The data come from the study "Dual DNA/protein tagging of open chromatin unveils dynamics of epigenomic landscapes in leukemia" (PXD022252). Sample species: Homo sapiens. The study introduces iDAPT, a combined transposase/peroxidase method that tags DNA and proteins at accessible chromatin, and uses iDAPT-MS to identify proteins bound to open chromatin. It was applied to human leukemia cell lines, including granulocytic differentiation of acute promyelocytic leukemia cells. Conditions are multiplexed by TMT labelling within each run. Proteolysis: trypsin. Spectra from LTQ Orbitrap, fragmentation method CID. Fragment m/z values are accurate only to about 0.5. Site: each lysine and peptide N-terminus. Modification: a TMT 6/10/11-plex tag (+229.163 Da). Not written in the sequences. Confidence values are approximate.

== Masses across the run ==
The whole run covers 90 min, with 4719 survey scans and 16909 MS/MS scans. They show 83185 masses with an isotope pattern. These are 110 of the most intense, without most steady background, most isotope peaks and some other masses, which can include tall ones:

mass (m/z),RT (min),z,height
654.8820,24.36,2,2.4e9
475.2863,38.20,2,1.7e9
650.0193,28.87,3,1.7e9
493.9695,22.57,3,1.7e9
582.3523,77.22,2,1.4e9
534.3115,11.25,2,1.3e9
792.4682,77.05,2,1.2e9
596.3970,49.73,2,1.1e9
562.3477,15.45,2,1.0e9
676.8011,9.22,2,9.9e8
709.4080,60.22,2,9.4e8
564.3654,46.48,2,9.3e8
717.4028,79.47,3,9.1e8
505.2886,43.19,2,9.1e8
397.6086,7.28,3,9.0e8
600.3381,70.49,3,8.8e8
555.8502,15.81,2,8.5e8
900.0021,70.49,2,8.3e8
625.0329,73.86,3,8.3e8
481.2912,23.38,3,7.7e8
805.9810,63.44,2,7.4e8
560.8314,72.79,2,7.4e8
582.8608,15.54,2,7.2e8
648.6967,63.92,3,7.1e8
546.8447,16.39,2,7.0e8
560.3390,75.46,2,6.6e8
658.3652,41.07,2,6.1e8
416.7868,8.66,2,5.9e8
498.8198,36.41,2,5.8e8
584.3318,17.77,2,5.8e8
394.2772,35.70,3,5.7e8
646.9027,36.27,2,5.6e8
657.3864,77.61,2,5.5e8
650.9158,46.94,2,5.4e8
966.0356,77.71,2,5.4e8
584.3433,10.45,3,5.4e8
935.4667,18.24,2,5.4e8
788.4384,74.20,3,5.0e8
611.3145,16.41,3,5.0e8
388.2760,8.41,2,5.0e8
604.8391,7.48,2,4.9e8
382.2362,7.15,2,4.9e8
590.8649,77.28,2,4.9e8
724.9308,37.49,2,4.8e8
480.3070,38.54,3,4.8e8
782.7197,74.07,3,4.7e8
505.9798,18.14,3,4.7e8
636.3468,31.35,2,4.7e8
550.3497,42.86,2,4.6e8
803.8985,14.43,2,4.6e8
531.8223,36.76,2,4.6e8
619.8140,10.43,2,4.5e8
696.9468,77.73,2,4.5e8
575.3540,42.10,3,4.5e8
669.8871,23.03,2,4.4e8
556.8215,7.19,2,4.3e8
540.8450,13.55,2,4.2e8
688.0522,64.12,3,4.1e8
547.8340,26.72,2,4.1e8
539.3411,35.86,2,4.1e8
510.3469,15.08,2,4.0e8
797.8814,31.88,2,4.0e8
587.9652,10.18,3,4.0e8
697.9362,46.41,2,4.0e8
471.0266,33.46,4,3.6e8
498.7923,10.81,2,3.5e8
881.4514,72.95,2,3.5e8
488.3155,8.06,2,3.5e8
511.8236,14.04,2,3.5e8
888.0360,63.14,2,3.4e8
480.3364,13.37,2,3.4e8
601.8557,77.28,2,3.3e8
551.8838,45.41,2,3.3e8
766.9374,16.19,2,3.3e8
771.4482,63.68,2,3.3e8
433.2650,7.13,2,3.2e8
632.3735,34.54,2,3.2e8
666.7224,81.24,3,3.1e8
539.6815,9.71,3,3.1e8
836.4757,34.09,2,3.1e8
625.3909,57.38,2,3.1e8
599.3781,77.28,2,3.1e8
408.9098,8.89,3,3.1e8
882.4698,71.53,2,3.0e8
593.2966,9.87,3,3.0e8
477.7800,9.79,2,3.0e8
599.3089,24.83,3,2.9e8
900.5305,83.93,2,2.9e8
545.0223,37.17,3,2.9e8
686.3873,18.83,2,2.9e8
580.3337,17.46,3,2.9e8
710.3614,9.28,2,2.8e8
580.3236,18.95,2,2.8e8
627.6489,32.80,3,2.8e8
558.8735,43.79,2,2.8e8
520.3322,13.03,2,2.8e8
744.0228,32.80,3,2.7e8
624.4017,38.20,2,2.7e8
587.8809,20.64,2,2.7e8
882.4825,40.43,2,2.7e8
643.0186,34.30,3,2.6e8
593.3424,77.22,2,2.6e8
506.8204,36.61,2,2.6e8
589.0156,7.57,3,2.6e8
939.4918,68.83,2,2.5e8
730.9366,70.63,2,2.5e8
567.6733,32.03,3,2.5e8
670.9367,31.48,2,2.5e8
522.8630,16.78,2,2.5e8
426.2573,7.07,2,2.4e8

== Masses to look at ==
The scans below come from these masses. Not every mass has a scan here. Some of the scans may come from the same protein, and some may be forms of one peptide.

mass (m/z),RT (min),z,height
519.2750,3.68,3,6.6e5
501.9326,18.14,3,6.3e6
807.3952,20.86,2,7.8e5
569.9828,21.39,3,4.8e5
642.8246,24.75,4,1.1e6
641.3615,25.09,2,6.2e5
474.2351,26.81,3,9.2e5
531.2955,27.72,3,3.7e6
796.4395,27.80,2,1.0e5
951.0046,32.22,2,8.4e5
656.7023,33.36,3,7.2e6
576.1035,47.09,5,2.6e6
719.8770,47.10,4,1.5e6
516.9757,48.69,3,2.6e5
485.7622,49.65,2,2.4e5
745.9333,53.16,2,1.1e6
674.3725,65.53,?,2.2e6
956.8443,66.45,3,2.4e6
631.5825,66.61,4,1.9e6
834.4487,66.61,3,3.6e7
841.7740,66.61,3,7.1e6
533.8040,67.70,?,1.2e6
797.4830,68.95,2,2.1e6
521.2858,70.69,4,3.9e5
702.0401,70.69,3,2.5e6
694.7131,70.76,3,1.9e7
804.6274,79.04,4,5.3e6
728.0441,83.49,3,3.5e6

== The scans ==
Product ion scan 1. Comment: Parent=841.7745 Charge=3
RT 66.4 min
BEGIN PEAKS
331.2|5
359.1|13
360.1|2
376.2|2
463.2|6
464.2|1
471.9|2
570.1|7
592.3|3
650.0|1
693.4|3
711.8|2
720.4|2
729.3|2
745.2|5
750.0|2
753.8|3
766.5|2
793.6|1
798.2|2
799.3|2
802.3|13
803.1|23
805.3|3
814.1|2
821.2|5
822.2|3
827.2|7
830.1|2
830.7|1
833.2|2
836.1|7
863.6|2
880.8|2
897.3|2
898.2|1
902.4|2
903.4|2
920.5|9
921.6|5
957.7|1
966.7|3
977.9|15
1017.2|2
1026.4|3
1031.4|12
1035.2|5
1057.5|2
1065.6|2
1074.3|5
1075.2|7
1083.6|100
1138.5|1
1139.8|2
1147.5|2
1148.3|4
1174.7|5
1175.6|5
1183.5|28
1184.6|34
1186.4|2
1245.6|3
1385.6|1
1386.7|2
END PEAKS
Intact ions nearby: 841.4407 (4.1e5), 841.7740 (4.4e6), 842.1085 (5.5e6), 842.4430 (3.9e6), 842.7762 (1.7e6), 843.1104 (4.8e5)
Candidate: EPNPMVQLSIQDVTQESK plus a sodium ion in place of a proton (+21.982 Da), site not determined
Estimated confidence: 90%
What each peak is: {"1083.6": "y17^2", "977.9": "y15^2", "359.1": "b1", "802.3": "b12^2", "1031.4": "b16^2", "920.5": "y6", "570.1": "b3", "463.2": "y2", "821.2": "y5", "921.6": "y6 M+1", "331.2": "a1", "592.3": "y3", "693.4": "y10^2", "822.2": "y5 M+1", "798.2": "b5", "863.6": "y13^2", "360.1": "b1 M+1", "1385.6": "y10", "464.2": "y2 M+1"}

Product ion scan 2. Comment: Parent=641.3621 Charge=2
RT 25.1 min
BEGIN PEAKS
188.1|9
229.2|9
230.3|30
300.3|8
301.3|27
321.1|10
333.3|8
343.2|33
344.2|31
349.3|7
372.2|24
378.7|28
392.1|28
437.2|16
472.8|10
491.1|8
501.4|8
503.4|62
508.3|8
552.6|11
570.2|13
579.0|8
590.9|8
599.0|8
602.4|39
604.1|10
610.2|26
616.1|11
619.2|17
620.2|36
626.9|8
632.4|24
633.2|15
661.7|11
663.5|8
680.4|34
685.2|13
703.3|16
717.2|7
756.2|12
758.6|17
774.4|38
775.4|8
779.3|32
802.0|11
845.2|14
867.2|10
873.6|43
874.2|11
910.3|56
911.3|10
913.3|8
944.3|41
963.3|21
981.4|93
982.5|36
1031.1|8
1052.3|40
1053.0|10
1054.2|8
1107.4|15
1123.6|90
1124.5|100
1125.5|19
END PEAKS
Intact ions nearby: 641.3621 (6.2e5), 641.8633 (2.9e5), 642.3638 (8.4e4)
Candidate: AAMVTAVAYR
Estimated confidence: 99%
What each peak is: {"981.4": "y9", "503.4": "b3", "910.3": "y8", "873.6": "b7", "944.3": "b8", "602.4": "b4", "774.4": "b6", "982.5": "y9 M+1", "680.4": "y6", "779.3": "y7", "392.1": "y3-NH3", "301.3": "b1", "632.4": "precursor-H2O^2", "372.2": "b2", "703.3": "b5", "1107.4": "b9", "685.2": "b5-H2O", "911.3": "y8 M+1", "321.1": "y2-NH3", "579.0": "y5", "491.1": "y9^2 or y4-NH3", "775.4": "b6 M+1", "508.3": "y4"}

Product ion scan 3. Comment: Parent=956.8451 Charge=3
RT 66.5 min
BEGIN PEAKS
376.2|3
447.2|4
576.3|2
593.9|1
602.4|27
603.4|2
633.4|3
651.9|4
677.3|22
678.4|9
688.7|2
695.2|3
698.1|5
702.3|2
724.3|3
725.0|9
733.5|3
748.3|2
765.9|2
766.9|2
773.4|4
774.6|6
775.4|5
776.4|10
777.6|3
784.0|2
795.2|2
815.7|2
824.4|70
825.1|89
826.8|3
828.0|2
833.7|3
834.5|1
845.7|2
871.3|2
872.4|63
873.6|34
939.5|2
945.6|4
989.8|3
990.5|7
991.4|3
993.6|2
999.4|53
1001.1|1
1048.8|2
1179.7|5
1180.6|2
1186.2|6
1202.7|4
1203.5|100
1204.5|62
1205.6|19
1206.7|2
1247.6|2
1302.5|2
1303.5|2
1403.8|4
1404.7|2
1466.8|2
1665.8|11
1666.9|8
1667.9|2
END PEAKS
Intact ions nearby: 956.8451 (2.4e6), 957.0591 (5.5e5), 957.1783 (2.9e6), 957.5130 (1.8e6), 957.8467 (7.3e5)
Candidate: LSETIVPPINTATVPDNEDGEAK
Estimated confidence: 99%
What each peak is: {"1203.5": "y9", "824.4": "b14-H2O^2", "872.4": "b6", "1204.5": "y9 M+1", "999.4": "y17^2", "873.6": "b6 M+1", "602.4": "y9^2", "1665.8": "b14", "1666.9": "b14 M+1", "698.1": "b11^2", "1179.7": "b9", "1202.7": "b21-H2O^2", "447.2": "y2", "773.4": "b5", "1403.8": "y11", "651.9": "y10^2", "376.2": "y1", "833.7": "b14^2", "724.3": "b12-H2O^2", "733.5": "b12^2", "633.4": "y4", "748.3": "y5", "939.5": "b16^2", "1180.6": "b9 M+1", "1404.7": "y11 M+1", "784.0": "b13^2"}

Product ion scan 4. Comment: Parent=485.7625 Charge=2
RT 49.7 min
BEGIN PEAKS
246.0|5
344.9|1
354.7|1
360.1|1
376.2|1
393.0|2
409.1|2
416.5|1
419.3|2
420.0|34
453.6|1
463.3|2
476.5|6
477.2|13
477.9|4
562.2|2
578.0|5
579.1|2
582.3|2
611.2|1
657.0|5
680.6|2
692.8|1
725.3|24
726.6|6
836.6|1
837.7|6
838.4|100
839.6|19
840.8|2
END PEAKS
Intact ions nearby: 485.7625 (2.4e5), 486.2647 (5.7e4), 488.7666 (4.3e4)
Candidate: FGGSFLN
Estimated confidence: 85%
What each peak is: {"838.4": "b6", "725.3": "b5", "839.6": "b6 M+1", "246.0": "y2", "578.0": "b4", "393.0": "y3", "579.1": "b4 M+1"}

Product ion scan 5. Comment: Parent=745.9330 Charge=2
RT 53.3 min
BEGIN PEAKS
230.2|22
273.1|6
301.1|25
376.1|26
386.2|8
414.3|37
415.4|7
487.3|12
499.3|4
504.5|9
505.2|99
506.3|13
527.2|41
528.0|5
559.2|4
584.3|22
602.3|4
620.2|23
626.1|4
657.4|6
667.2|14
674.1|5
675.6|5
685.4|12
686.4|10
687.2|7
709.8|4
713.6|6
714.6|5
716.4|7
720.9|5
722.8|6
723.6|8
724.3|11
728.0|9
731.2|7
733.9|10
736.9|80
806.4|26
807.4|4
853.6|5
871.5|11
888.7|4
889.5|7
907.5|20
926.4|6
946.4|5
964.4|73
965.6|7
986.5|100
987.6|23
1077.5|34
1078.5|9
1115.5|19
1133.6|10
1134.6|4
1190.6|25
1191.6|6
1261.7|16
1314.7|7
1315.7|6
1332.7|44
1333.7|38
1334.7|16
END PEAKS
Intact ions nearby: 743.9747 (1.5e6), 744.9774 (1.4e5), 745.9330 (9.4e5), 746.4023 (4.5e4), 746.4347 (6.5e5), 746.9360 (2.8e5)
Candidate: ALLGTWDEK
Estimated confidence: 99%
What each peak is: {"986.5": "b7", "505.2": "y2", "736.9": "precursor-H2O^2", "964.4": "y6", "527.2": "b3", "414.3": "b2", "1077.5": "y7", "806.4": "y4", "376.1": "y1", "301.1": "b1", "1190.6": "y8", "987.6": "b7 M+1", "620.2": "y3", "584.3": "b4", "907.5": "y5", "1115.5": "b8", "506.3": "y2 M+1", "487.3": "y2-H2O", "685.4": "b5", "871.5": "b6", "1078.5": "y7 M+1", "386.2": "a2", "965.6": "y6 M+1", "889.5": "y5-H2O", "415.4": "b2 M+1", "273.1": "a1", "1191.6": "y8 M+1", "657.4": "a5", "946.4": "y6-H2O", "602.3": "y3-H2O", "499.3": "a3", "807.4": "y4 M+1"}

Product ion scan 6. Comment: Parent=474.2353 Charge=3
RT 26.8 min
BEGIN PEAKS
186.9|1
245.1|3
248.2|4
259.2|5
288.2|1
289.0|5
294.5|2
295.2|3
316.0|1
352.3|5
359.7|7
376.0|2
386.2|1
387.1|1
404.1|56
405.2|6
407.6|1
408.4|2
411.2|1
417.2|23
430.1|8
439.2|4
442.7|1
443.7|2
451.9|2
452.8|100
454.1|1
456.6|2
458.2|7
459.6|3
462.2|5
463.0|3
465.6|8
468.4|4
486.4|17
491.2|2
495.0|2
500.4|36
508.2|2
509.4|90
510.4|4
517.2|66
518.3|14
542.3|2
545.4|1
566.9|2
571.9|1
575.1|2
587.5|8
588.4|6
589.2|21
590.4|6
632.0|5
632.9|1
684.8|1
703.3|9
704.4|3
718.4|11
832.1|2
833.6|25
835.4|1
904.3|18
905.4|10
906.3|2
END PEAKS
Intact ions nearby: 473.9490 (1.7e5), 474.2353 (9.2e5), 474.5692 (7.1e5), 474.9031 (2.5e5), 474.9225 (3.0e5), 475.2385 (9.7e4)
Candidate: DIMEDAIDNR
Estimated confidence: 99%
What each peak is: {"452.8": "b6^2", "509.4": "b7^2", "517.2": "y4", "404.1": "y3", "500.4": "b7-H2O^2", "833.6": "b5", "417.2": "b5^2 or y7^2", "589.2": "b3", "904.3": "b6", "518.3": "y4 M+1", "718.4": "b4", "905.4": "b6 M+1", "703.3": "y6", "458.2": "b2", "405.2": "y3 M+1", "590.4": "b3 M+1", "289.0": "y2", "352.3": "y6^2", "259.2": "y4^2", "468.4": "precursor-H2O^3", "704.4": "y6 M+1", "294.5": "y5^2"}

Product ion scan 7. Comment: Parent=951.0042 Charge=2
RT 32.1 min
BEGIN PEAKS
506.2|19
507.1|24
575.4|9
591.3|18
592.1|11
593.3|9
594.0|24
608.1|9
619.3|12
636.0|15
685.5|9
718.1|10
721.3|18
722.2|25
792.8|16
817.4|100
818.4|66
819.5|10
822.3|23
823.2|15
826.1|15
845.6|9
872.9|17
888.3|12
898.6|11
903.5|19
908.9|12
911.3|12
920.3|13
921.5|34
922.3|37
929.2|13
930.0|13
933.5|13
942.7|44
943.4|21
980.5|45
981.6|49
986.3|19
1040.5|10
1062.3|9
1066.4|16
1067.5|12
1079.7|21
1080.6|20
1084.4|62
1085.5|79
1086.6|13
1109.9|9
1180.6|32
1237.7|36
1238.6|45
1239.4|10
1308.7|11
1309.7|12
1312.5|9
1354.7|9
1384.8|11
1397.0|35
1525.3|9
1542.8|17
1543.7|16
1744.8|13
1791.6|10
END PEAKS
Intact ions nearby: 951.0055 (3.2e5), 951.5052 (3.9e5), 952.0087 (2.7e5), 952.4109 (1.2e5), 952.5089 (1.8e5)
Candidate: EFSAGTVYPETNK
Estimated confidence: 99%
What each peak is: {"817.4": "y5", "818.4": "y5 M+1", "1084.4": "b8", "980.5": "y6", "1237.7": "y9", "921.5": "b7", "1180.6": "y8", "822.3": "b6", "1079.7": "y7", "506.2": "b2", "721.3": "b5", "591.3": "y3", "1542.8": "y12", "1543.7": "y12 M+1", "1066.4": "b8-H2O", "823.2": "b6 M+1", "619.3": "y9^2", "1067.5": "b8-H2O M+1", "1308.7": "y10"}

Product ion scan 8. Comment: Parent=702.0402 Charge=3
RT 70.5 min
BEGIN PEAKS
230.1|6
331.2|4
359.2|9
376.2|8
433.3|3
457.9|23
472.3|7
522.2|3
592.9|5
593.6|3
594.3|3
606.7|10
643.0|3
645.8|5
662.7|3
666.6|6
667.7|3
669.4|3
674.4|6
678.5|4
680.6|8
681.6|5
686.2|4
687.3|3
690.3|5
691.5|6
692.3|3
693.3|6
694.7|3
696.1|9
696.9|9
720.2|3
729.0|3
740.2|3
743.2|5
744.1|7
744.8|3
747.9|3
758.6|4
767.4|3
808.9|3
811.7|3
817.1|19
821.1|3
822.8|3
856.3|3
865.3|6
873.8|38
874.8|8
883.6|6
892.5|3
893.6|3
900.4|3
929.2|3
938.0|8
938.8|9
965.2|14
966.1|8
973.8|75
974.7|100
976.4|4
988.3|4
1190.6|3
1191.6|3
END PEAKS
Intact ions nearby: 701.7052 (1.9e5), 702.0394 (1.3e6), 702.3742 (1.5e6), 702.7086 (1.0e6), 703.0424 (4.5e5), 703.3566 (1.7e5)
Candidate: no peptide assigned

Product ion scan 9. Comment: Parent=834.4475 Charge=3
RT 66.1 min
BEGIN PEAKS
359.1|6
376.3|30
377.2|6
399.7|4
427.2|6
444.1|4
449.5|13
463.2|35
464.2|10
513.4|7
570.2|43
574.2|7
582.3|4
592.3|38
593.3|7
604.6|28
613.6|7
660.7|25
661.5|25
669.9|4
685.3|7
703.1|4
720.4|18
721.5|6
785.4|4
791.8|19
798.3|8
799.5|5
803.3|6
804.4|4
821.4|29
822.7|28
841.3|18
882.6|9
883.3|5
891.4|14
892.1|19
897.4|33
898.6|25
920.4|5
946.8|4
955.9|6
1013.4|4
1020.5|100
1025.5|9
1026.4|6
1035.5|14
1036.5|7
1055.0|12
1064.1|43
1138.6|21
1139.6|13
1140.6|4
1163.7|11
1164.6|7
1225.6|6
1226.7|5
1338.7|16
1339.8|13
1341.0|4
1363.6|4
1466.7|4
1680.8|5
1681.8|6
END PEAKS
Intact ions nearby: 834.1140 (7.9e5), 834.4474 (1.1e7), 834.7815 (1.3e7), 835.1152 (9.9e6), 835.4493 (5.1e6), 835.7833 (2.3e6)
Against scan 1, this peptide measures about 21.98 Da lighter. Recurring here: scan 1's b1, b3, b5, y2, y3, y5 and y6. Shifted by that mass, divided by the ion's charge: scan 1's b12^2 to 791.8, b16^2 to 1020.5, y10 to 1363.6.
Candidate: EPNPMVQLSIQDVTQESK
Estimated confidence: 99%
What each peak is: {"1020.5": "b16^2", "570.2": "b3", "592.3": "y3", "463.2": "y2", "897.4": "b6", "376.3": "y1", "821.4": "y5", "604.6": "b9-H2O^2", "1138.6": "b8", "791.8": "b12^2", "720.4": "y4", "841.3": "b13^2", "1338.7": "b10", "891.4": "b14^2", "1035.5": "y7", "449.5": "b6^2", "1339.8": "b10 M+1", "1139.6": "b8 M+1", "1055.0": "b17-H2O^2 or b17-NH3^2", "1163.7": "y8", "464.2": "y2 M+1", "1025.5": "b7", "882.6": "b14-H2O^2", "798.3": "b5", "1036.5": "y7 M+1", "593.3": "y3 M+1", "574.2": "y3-H2O", "1164.6": "y8 M+1", "359.1": "b1", "1225.6": "b9", "721.5": "y4 M+1", "1026.4": "b7 M+1", "1681.8": "b13 M+1", "377.2": "y1 M+1", "920.4": "y6", "1680.8": "b13", "1226.7": "b9 M+1", "799.5": "b5 M+1", "582.3": "y8^2", "669.9": "b10^2", "1363.6": "y10", "1466.7": "b11"}

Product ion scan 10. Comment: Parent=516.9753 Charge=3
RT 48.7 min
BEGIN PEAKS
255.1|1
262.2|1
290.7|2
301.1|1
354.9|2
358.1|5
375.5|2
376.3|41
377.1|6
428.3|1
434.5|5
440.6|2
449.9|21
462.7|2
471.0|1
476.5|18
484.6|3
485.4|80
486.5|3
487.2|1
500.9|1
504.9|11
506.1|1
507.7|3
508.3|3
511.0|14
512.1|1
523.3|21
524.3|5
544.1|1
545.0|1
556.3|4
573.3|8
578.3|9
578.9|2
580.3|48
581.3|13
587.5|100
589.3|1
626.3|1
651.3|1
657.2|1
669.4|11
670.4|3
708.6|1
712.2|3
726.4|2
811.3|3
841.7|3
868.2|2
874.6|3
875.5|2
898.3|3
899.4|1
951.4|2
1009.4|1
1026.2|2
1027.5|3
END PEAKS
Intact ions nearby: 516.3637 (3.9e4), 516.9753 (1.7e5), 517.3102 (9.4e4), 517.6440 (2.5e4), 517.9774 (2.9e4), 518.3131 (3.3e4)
Candidate: NVLIGDGAGFK
Estimated confidence: 99%
What each peak is: {"587.5": "b10^2", "485.4": "b8^2", "580.3": "y3", "376.3": "y1", "523.3": "y2", "449.9": "b7^2", "476.5": "b8-H2O^2", "511.0": "precursor-H2O^3", "581.3": "y3 M+1", "504.9": "b9-H2O^2", "669.4": "b4", "578.3": "b10-H2O^2", "377.1": "y1 M+1", "524.3": "y2 M+1", "556.3": "b3", "898.3": "b7", "670.4": "b4 M+1", "290.7": "y3^2", "899.4": "b7 M+1"}

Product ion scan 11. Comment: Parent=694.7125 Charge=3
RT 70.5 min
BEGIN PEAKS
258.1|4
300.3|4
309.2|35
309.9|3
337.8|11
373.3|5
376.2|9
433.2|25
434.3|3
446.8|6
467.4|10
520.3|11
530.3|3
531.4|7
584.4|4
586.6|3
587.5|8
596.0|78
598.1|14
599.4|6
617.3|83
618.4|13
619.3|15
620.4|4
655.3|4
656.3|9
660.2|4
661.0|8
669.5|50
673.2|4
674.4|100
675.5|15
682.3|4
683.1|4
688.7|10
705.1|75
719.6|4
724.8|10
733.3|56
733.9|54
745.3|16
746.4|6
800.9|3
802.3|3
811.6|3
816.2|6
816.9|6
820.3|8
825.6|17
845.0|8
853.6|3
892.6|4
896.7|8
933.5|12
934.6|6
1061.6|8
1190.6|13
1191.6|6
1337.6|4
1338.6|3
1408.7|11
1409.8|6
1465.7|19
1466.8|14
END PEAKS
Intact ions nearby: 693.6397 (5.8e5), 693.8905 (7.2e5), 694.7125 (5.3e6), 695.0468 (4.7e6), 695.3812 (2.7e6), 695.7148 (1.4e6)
Candidate: ELFSNLQEFAGPSGK
Estimated confidence: 99%
What each peak is: {"674.4": "y5", "617.3": "y4", "596.0": "b8^2", "705.1": "b10^2", "733.3": "b11^2", "669.5": "b9^2", "309.2": "y4^2", "433.2": "y2", "1465.7": "b11", "825.6": "b13^2", "745.3": "y6", "675.5": "y5 M+1", "619.3": "b3", "1466.8": "b11 M+1", "618.4": "y4 M+1", "1190.6": "b8", "933.5": "b6", "1408.7": "b10", "337.8": "y5^2", "520.3": "y3", "724.8": "b11-H2O^2 or b11-NH3^2", "467.4": "b6^2", "656.3": "y5-H2O", "376.2": "y1", "845.0": "b14-H2O^2", "1061.6": "b7", "820.3": "b5", "531.4": "b7^2", "934.6": "b6 M+1", "1409.8": "b10 M+1", "746.4": "y6 M+1", "599.4": "y4-H2O", "446.8": "y7^2", "1191.6": "b8 M+1", "373.3": "y6^2", "892.6": "y7", "1337.6": "b9", "620.4": "b3 M+1", "434.3": "y2 M+1", "1338.6": "b9 M+1", "802.3": "b5-H2O"}

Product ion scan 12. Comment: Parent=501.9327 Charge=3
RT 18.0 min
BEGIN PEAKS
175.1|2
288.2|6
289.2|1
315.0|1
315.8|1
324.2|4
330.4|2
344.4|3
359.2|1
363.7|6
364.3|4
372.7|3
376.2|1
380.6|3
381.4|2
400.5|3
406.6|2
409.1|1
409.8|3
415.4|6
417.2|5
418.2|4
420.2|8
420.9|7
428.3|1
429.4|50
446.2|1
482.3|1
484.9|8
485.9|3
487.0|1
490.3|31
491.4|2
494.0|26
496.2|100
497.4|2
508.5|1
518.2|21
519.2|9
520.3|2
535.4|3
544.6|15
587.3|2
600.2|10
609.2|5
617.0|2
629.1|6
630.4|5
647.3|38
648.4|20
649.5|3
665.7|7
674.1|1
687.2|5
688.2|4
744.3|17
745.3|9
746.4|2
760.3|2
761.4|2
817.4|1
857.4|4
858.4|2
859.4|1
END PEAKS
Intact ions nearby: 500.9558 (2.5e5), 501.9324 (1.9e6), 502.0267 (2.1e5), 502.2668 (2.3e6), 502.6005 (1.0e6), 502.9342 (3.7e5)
Candidate: ESGPSGIETELR
Estimated confidence: 99%
What each peak is: {"496.2": "precursor-H2O^3", "429.4": "b7^2", "647.3": "y5", "494.0": "b8^2", "518.2": "y4", "648.4": "y5 M+1", "744.3": "b6", "544.6": "b9^2", "600.2": "b4", "745.3": "b6 M+1", "519.2": "y4 M+1", "288.2": "y2", "417.2": "y3", "687.2": "b5", "857.4": "b7", "380.6": "y6^2", "858.4": "b7 M+1", "760.3": "y6", "175.1": "y1"}

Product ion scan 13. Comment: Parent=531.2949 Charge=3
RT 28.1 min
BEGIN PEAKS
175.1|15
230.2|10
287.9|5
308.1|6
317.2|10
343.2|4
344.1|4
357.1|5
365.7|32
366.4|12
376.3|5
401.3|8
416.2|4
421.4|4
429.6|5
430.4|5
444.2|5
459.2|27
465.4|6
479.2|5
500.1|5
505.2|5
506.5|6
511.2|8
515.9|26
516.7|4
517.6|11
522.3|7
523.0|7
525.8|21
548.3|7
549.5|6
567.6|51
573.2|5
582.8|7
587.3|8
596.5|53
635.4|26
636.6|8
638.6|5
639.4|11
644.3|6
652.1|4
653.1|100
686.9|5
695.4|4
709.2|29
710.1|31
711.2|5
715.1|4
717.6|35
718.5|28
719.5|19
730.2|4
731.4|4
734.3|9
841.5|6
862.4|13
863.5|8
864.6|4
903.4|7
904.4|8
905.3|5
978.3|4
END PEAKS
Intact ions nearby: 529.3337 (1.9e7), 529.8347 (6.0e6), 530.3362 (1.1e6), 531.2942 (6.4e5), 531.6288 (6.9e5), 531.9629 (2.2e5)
Candidate: NDRDQVSFLIR
Estimated confidence: 99%
What each peak is: {"653.1": "b9^2", "596.5": "b8^2", "567.6": "y9^2", "365.7": "b4^2", "709.2": "b10^2", "459.2": "b2", "635.4": "y5", "175.1": "y1", "862.4": "y7", "230.2": "b2^2", "734.3": "y6", "401.3": "y3", "863.5": "y7 M+1", "636.6": "y5 M+1", "548.3": "y4", "308.1": "b3^2", "479.2": "b6^2"}

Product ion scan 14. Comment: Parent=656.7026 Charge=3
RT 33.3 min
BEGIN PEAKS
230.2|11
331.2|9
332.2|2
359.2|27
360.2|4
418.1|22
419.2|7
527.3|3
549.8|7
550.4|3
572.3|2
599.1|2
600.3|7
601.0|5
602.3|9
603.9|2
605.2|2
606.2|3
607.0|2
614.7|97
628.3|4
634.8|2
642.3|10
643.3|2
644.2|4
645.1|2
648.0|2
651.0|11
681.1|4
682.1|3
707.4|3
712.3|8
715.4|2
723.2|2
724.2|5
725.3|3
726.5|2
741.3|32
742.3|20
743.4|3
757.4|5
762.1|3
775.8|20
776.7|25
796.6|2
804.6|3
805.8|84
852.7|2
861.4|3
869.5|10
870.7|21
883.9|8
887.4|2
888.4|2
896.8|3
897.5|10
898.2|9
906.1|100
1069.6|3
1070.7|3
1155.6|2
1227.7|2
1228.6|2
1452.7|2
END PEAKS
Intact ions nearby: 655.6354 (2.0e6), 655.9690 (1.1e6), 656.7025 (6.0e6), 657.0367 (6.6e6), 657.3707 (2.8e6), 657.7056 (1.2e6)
Candidate: EPAETLKPPEGWR
Estimated confidence: 98%
What each peak is: {"614.7": "b7^2", "805.8": "y12^2", "741.3": "y6", "359.2": "b1", "418.1": "y3", "870.7": "b6", "775.8": "b10^2", "742.3": "y6 M+1", "651.0": "precursor-H2O^3", "897.5": "b12^2", "331.2": "a1", "712.3": "y10-H2O^2", "549.8": "y7^2", "419.2": "y3 M+1", "724.2": "y6-NH3", "757.4": "b5", "628.3": "a4", "644.2": "y5", "360.2": "b1 M+1", "527.3": "b3", "804.6": "b11^2", "725.3": "y6-NH3 M+1", "1227.7": "b7", "1228.6": "b7 M+1"}

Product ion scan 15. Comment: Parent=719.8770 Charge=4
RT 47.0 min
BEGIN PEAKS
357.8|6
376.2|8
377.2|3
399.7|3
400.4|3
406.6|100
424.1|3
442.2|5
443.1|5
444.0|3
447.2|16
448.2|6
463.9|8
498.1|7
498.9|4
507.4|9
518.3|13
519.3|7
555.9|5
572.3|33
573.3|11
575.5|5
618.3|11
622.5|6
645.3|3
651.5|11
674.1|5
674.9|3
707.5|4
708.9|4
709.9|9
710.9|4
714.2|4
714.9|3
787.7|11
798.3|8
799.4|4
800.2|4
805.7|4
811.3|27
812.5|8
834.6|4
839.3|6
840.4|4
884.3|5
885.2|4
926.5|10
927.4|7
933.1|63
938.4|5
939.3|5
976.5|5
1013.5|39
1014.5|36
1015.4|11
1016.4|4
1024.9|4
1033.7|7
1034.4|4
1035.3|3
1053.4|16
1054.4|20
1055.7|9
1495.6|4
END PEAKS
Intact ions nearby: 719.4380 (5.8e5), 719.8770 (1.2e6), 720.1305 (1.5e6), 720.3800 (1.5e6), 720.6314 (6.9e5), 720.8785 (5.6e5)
Candidate: AEAAPESQPPASEDLEVDPPVAAK
Estimated confidence: 99%
What each peak is: {"406.6": "y6^2", "1013.5": "b8", "572.3": "b4", "811.3": "y6", "447.2": "y2", "518.3": "y3", "573.3": "b4 M+1", "926.5": "y7", "507.4": "b8^2", "463.9": "y7^2", "376.2": "y1", "798.3": "b6", "812.5": "y6 M+1", "927.4": "y7 M+1", "448.2": "y2 M+1", "357.8": "y5^2", "799.4": "b6 M+1"}

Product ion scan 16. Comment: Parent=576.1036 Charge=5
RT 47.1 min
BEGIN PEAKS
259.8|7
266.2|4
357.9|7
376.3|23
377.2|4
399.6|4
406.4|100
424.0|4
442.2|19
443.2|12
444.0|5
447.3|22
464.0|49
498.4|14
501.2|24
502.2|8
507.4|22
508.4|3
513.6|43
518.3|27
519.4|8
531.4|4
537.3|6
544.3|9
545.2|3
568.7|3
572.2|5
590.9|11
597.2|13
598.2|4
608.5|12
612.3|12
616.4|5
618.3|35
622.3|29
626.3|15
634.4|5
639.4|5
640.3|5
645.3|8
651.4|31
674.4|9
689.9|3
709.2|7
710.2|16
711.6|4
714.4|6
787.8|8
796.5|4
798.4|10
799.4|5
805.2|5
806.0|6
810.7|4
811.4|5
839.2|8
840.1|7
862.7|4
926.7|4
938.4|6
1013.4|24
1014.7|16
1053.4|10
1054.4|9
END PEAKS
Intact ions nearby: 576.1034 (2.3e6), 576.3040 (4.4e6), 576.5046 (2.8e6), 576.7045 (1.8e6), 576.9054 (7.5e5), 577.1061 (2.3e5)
The same neutral mass as scan 15, at another charge and at about the same time. Recurring here: scan 15's b8, b8^2, y1, y2, y3, y6, y6^2 and y7^2.
Candidate: AEAAPESQPPASEDLEVDPPVAAK
Estimated confidence: 99%
What each peak is: {"406.4": "y6^2", "464.0": "y7^2", "513.6": "y8^2", "651.4": "b5-H2O", "518.3": "y3", "501.2": "b3", "1013.4": "b8", "376.3": "y1", "447.3": "y2", "507.4": "b8^2", "798.4": "b6", "544.3": "a4", "674.4": "b12-H2O^2", "519.4": "y3 M+1", "502.2": "b3 M+1", "714.4": "y5", "811.4": "y6", "572.2": "b4", "634.4": "y10^2", "799.4": "b6 M+1", "377.2": "y1 M+1"}

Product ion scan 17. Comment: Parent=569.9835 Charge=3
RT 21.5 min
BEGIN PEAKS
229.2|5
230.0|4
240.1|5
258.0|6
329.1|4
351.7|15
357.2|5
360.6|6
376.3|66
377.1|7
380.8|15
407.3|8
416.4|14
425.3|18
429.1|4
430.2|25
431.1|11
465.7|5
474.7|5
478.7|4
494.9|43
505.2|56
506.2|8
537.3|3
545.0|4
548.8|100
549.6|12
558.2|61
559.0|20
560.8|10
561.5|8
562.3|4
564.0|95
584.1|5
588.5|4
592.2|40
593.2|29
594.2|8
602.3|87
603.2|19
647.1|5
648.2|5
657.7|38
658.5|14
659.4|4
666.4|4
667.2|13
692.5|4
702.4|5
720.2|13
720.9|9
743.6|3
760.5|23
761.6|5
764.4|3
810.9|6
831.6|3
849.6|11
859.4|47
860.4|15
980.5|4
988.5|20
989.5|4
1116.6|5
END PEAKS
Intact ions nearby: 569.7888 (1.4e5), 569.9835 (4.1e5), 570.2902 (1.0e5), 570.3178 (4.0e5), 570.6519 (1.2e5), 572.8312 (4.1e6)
Candidate: AQSMLVEQSEK
Estimated confidence: 99%
What each peak is: {"564.0": "precursor-H2O^3", "602.3": "b9^2", "376.3": "y1", "505.2": "y2", "859.4": "b6", "494.9": "b7^2", "592.2": "y3", "657.7": "b10-H2O^2", "430.2": "b6^2", "760.5": "b5", "988.5": "b7", "425.3": "y5^2", "860.4": "b6 M+1", "380.8": "b5^2", "667.2": "b10^2", "720.2": "y4", "849.6": "y5", "506.2": "y2 M+1", "377.1": "y1 M+1", "761.6": "b5 M+1", "702.4": "y4-H2O", "1116.6": "b8", "474.7": "y6^2", "647.1": "b4", "429.1": "b2", "989.5": "b7 M+1"}

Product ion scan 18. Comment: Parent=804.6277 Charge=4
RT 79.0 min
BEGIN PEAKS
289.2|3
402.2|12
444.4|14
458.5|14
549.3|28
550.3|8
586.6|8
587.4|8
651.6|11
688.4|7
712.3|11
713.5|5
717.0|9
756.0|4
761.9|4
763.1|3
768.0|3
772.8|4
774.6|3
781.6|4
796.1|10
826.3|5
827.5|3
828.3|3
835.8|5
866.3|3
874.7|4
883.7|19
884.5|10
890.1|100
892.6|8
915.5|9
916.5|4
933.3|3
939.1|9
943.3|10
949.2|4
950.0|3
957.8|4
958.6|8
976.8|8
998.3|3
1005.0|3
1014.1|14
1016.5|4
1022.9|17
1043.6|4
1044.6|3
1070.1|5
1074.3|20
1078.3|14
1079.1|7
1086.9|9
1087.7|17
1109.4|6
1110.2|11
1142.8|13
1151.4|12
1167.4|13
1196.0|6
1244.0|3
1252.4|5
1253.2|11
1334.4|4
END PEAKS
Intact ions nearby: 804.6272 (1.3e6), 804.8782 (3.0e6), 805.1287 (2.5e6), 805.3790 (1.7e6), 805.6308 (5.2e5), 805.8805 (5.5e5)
Candidate: ITPFNLQEEMEEGHFDADGNYFLNR
Estimated confidence: 99%
What each peak is: {"549.3": "y4", "1074.3": "b16^2", "1022.9": "y17^2", "458.5": "b6^2", "1167.4": "b18^2 or y10-NH3", "402.2": "y3", "1151.4": "y19^2", "712.3": "y5", "943.3": "b14^2", "717.0": "b10^2", "915.5": "b6", "1086.9": "y18^2", "550.3": "y4 M+1", "958.6": "y24^3", "892.6": "y15^2 or y22^3", "688.4": "b4", "1109.4": "b17^2", "713.5": "y5 M+1", "826.3": "y6", "1252.4": "b20^2", "916.5": "b6 M+1", "1043.6": "b7", "1016.5": "b15^2", "957.8": "y16^2", "998.3": "y8", "1044.6": "b7 M+1", "289.2": "y2", "827.5": "y6 M+1"}

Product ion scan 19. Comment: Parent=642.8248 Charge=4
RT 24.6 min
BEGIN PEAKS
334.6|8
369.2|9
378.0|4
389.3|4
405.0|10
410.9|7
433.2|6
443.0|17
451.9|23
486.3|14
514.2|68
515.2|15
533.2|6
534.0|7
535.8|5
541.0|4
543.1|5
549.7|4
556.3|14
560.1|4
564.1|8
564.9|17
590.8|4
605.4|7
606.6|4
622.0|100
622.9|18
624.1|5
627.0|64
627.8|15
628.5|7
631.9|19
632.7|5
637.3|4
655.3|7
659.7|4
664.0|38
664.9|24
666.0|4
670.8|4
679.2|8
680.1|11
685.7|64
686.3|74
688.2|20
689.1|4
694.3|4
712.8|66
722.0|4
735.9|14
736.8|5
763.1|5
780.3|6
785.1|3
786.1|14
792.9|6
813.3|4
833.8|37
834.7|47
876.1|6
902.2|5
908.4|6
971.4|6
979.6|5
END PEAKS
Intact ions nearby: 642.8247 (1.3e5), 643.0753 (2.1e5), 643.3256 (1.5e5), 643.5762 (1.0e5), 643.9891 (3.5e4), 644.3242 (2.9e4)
Candidate: FHPGSM[Oxidation]PVIDDRPADAGSGAGLR
Estimated confidence: 99%
What each peak is: {"622.0": "y13^2", "514.2": "b2", "685.7": "y21^3", "664.0": "b10^2", "833.8": "y17^2", "451.9": "b6^2", "688.2": "y8", "515.2": "b2 M+1", "486.3": "y11^2 or a2", "735.9": "y15^2", "564.1": "y12^2", "979.6": "y20^2", "689.1": "y8 M+1"}

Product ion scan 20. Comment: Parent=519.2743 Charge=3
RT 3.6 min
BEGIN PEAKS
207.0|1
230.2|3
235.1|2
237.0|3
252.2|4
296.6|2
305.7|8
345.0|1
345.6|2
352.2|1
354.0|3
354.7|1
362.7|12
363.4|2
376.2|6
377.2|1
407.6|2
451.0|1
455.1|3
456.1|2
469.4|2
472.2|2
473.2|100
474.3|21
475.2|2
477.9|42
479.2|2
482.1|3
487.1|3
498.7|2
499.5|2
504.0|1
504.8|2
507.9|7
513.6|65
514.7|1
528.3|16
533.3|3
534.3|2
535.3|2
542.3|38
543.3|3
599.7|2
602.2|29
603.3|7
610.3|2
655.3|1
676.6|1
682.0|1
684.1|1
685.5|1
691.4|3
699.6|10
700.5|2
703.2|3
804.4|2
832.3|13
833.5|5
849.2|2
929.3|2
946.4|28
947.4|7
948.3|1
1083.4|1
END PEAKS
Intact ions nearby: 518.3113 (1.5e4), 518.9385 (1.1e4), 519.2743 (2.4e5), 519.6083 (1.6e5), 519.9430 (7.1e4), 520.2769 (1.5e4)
Candidate: QEDTENHPK
Estimated confidence: 99%
What each peak is: {"473.2": "y2", "513.6": "precursor-H2O^3", "477.9": "y6^2", "542.3": "b7^2", "602.2": "b3", "946.4": "b6", "474.3": "y2 M+1", "832.3": "b5", "362.7": "y4^2", "305.7": "y3^2", "947.4": "b6 M+1", "603.3": "b3 M+1", "376.2": "y1", "833.5": "b5 M+1", "533.3": "b7-H2O^2", "455.1": "y2-H2O", "703.2": "b4", "487.1": "b2", "237.0": "y2^2", "407.6": "b5-H2O^2", "535.3": "y7^2", "610.3": "y3", "599.7": "y8^2", "929.3": "b6-NH3", "1083.4": "b7", "377.2": "y1 M+1"}

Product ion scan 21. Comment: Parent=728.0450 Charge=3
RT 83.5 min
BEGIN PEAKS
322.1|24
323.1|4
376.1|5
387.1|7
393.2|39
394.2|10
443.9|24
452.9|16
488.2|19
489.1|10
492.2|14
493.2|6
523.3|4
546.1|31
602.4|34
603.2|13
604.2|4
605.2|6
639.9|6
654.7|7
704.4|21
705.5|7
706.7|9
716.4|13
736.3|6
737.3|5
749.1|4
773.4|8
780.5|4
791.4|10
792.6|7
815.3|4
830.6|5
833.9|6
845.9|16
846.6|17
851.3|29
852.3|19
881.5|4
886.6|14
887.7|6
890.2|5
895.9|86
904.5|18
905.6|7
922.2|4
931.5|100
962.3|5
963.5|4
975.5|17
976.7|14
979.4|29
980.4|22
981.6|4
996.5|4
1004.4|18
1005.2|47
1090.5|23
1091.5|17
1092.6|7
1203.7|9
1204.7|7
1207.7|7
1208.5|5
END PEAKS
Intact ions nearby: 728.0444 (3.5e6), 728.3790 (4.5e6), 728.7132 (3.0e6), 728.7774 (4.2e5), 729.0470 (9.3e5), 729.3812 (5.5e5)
Candidate: VFEVSLADLQN[Deamidated]DEVAFR
Estimated confidence: 90%
What each peak is: {"895.9": "b14^2", "393.2": "y3", "602.4": "b9^2", "546.1": "b8^2", "979.4": "y8", "851.3": "y7", "322.1": "y2", "1090.5": "b8", "980.4": "y8 M+1", "704.4": "b4", "852.3": "y7 M+1", "488.2": "b7^2", "904.5": "b6", "1004.4": "b16^2", "975.5": "b7", "1091.5": "b8 M+1", "845.9": "b13^2", "452.9": "b6^2", "492.2": "y4", "886.6": "b14-H2O^2", "394.2": "y3 M+1", "791.4": "b5", "1203.7": "b9", "773.4": "b5-H2O", "705.5": "b4 M+1", "905.6": "b6 M+1", "1204.7": "b9 M+1", "605.2": "b3", "736.3": "y6", "639.9": "y11^2", "493.2": "y4 M+1", "376.1": "y3-NH3", "962.3": "y8-NH3"}

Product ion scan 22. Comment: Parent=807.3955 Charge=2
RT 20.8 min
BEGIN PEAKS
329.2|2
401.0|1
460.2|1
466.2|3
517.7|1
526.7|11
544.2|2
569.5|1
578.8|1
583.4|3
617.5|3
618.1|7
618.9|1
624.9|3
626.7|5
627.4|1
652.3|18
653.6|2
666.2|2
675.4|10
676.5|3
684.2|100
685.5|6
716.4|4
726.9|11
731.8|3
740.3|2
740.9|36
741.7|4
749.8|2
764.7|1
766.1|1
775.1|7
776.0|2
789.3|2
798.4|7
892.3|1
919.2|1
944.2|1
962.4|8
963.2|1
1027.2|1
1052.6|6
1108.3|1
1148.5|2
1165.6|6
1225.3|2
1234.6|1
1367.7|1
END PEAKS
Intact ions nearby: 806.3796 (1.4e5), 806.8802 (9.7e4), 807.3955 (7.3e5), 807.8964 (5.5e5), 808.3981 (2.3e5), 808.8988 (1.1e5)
Candidate: VHGEPTSDLSDID
Estimated confidence: 99%
What each peak is: {"684.2": "b11^2", "740.9": "b12^2", "652.3": "b4", "526.7": "b8^2", "675.4": "b11-H2O^2", "962.4": "y9", "798.4": "precursor-H2O^2", "1052.6": "b8", "1165.6": "b9", "466.2": "b2", "731.8": "b12-H2O^2", "583.4": "b9^2", "1367.7": "b11", "963.2": "y9 M+1"}

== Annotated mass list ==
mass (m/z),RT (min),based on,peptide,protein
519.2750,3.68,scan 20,QEDTENHPK,SPEN
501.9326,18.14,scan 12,ESGPSGIETELR,WDR36
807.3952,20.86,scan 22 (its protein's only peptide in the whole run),VHGEPTSDLSDID,BRD1 (rests on one peptide)
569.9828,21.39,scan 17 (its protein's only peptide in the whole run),AQSMLVEQSEK,DSTYK (rests on one peptide)
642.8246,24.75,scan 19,FHPGSM[Oxidation]PVIDDRPADAGSGAGLR,SPEN
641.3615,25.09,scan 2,AAMVTAVAYR,HK1 (or a close relative)
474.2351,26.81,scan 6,DIMEDAIDNR,STXBP3
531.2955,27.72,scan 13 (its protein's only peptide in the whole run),NDRDQVSFLIR,RECQL5 (rests on one peptide)
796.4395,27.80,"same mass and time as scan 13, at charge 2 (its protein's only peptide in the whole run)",NDRDQVSFLIR,RECQL5 (rests on one peptide)
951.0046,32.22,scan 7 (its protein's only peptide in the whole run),EFSAGTVYPETNK,N4BP1 (rests on one peptide)
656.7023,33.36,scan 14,EPAETLKPPEGWR,SPEN
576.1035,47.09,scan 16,AEAAPESQPPASEDLEVDPPVAAK,SPEN
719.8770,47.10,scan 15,AEAAPESQPPASEDLEVDPPVAAK,SPEN
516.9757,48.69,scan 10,NVLIGDGAGFK,ACADM
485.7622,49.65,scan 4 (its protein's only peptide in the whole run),FGGSFLN,QNG1 (rests on one peptide)
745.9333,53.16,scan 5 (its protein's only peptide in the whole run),ALLGTWDEK,OSBP (rests on one peptide)
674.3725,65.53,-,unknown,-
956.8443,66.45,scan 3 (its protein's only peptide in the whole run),LSETIVPPINTATVPDNEDGEAK,SUCO (rests on one peptide)
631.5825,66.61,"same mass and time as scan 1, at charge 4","EPNPMVQLSIQDVTQESK, carrying a sodium ion in place of a proton (+21.982 Da) at an undetermined site",ESYT1
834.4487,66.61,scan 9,EPNPMVQLSIQDVTQESK,ESYT1
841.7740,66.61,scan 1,EPNPMVQLSIQDVTQESK + a sodium ion in place of a proton (+21.982 Da) (site open),ESYT1
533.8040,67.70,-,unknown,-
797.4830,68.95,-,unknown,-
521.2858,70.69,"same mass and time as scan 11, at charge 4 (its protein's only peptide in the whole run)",ELFSNLQEFAGPSGK,TMT1A (rests on one peptide)
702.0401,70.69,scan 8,unknown,-
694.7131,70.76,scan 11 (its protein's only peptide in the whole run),ELFSNLQEFAGPSGK,TMT1A (rests on one peptide)
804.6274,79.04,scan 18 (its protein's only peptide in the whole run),ITPFNLQEEMEEGHFDADGNYFLNR,CD2BP2 (rests on one peptide)
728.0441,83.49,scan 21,VFEVSLADLQN[Deamidated]DEVAFR,RPS3A

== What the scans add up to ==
- Scans 14, 15, 16, 19 and 20: 4 peptides of Msx2-interacting protein (SPEN, Q96T58). These scans cover residues 1610-1618, 1791-1814, 1970-1982 and 2785-2807 of its 3664 residues.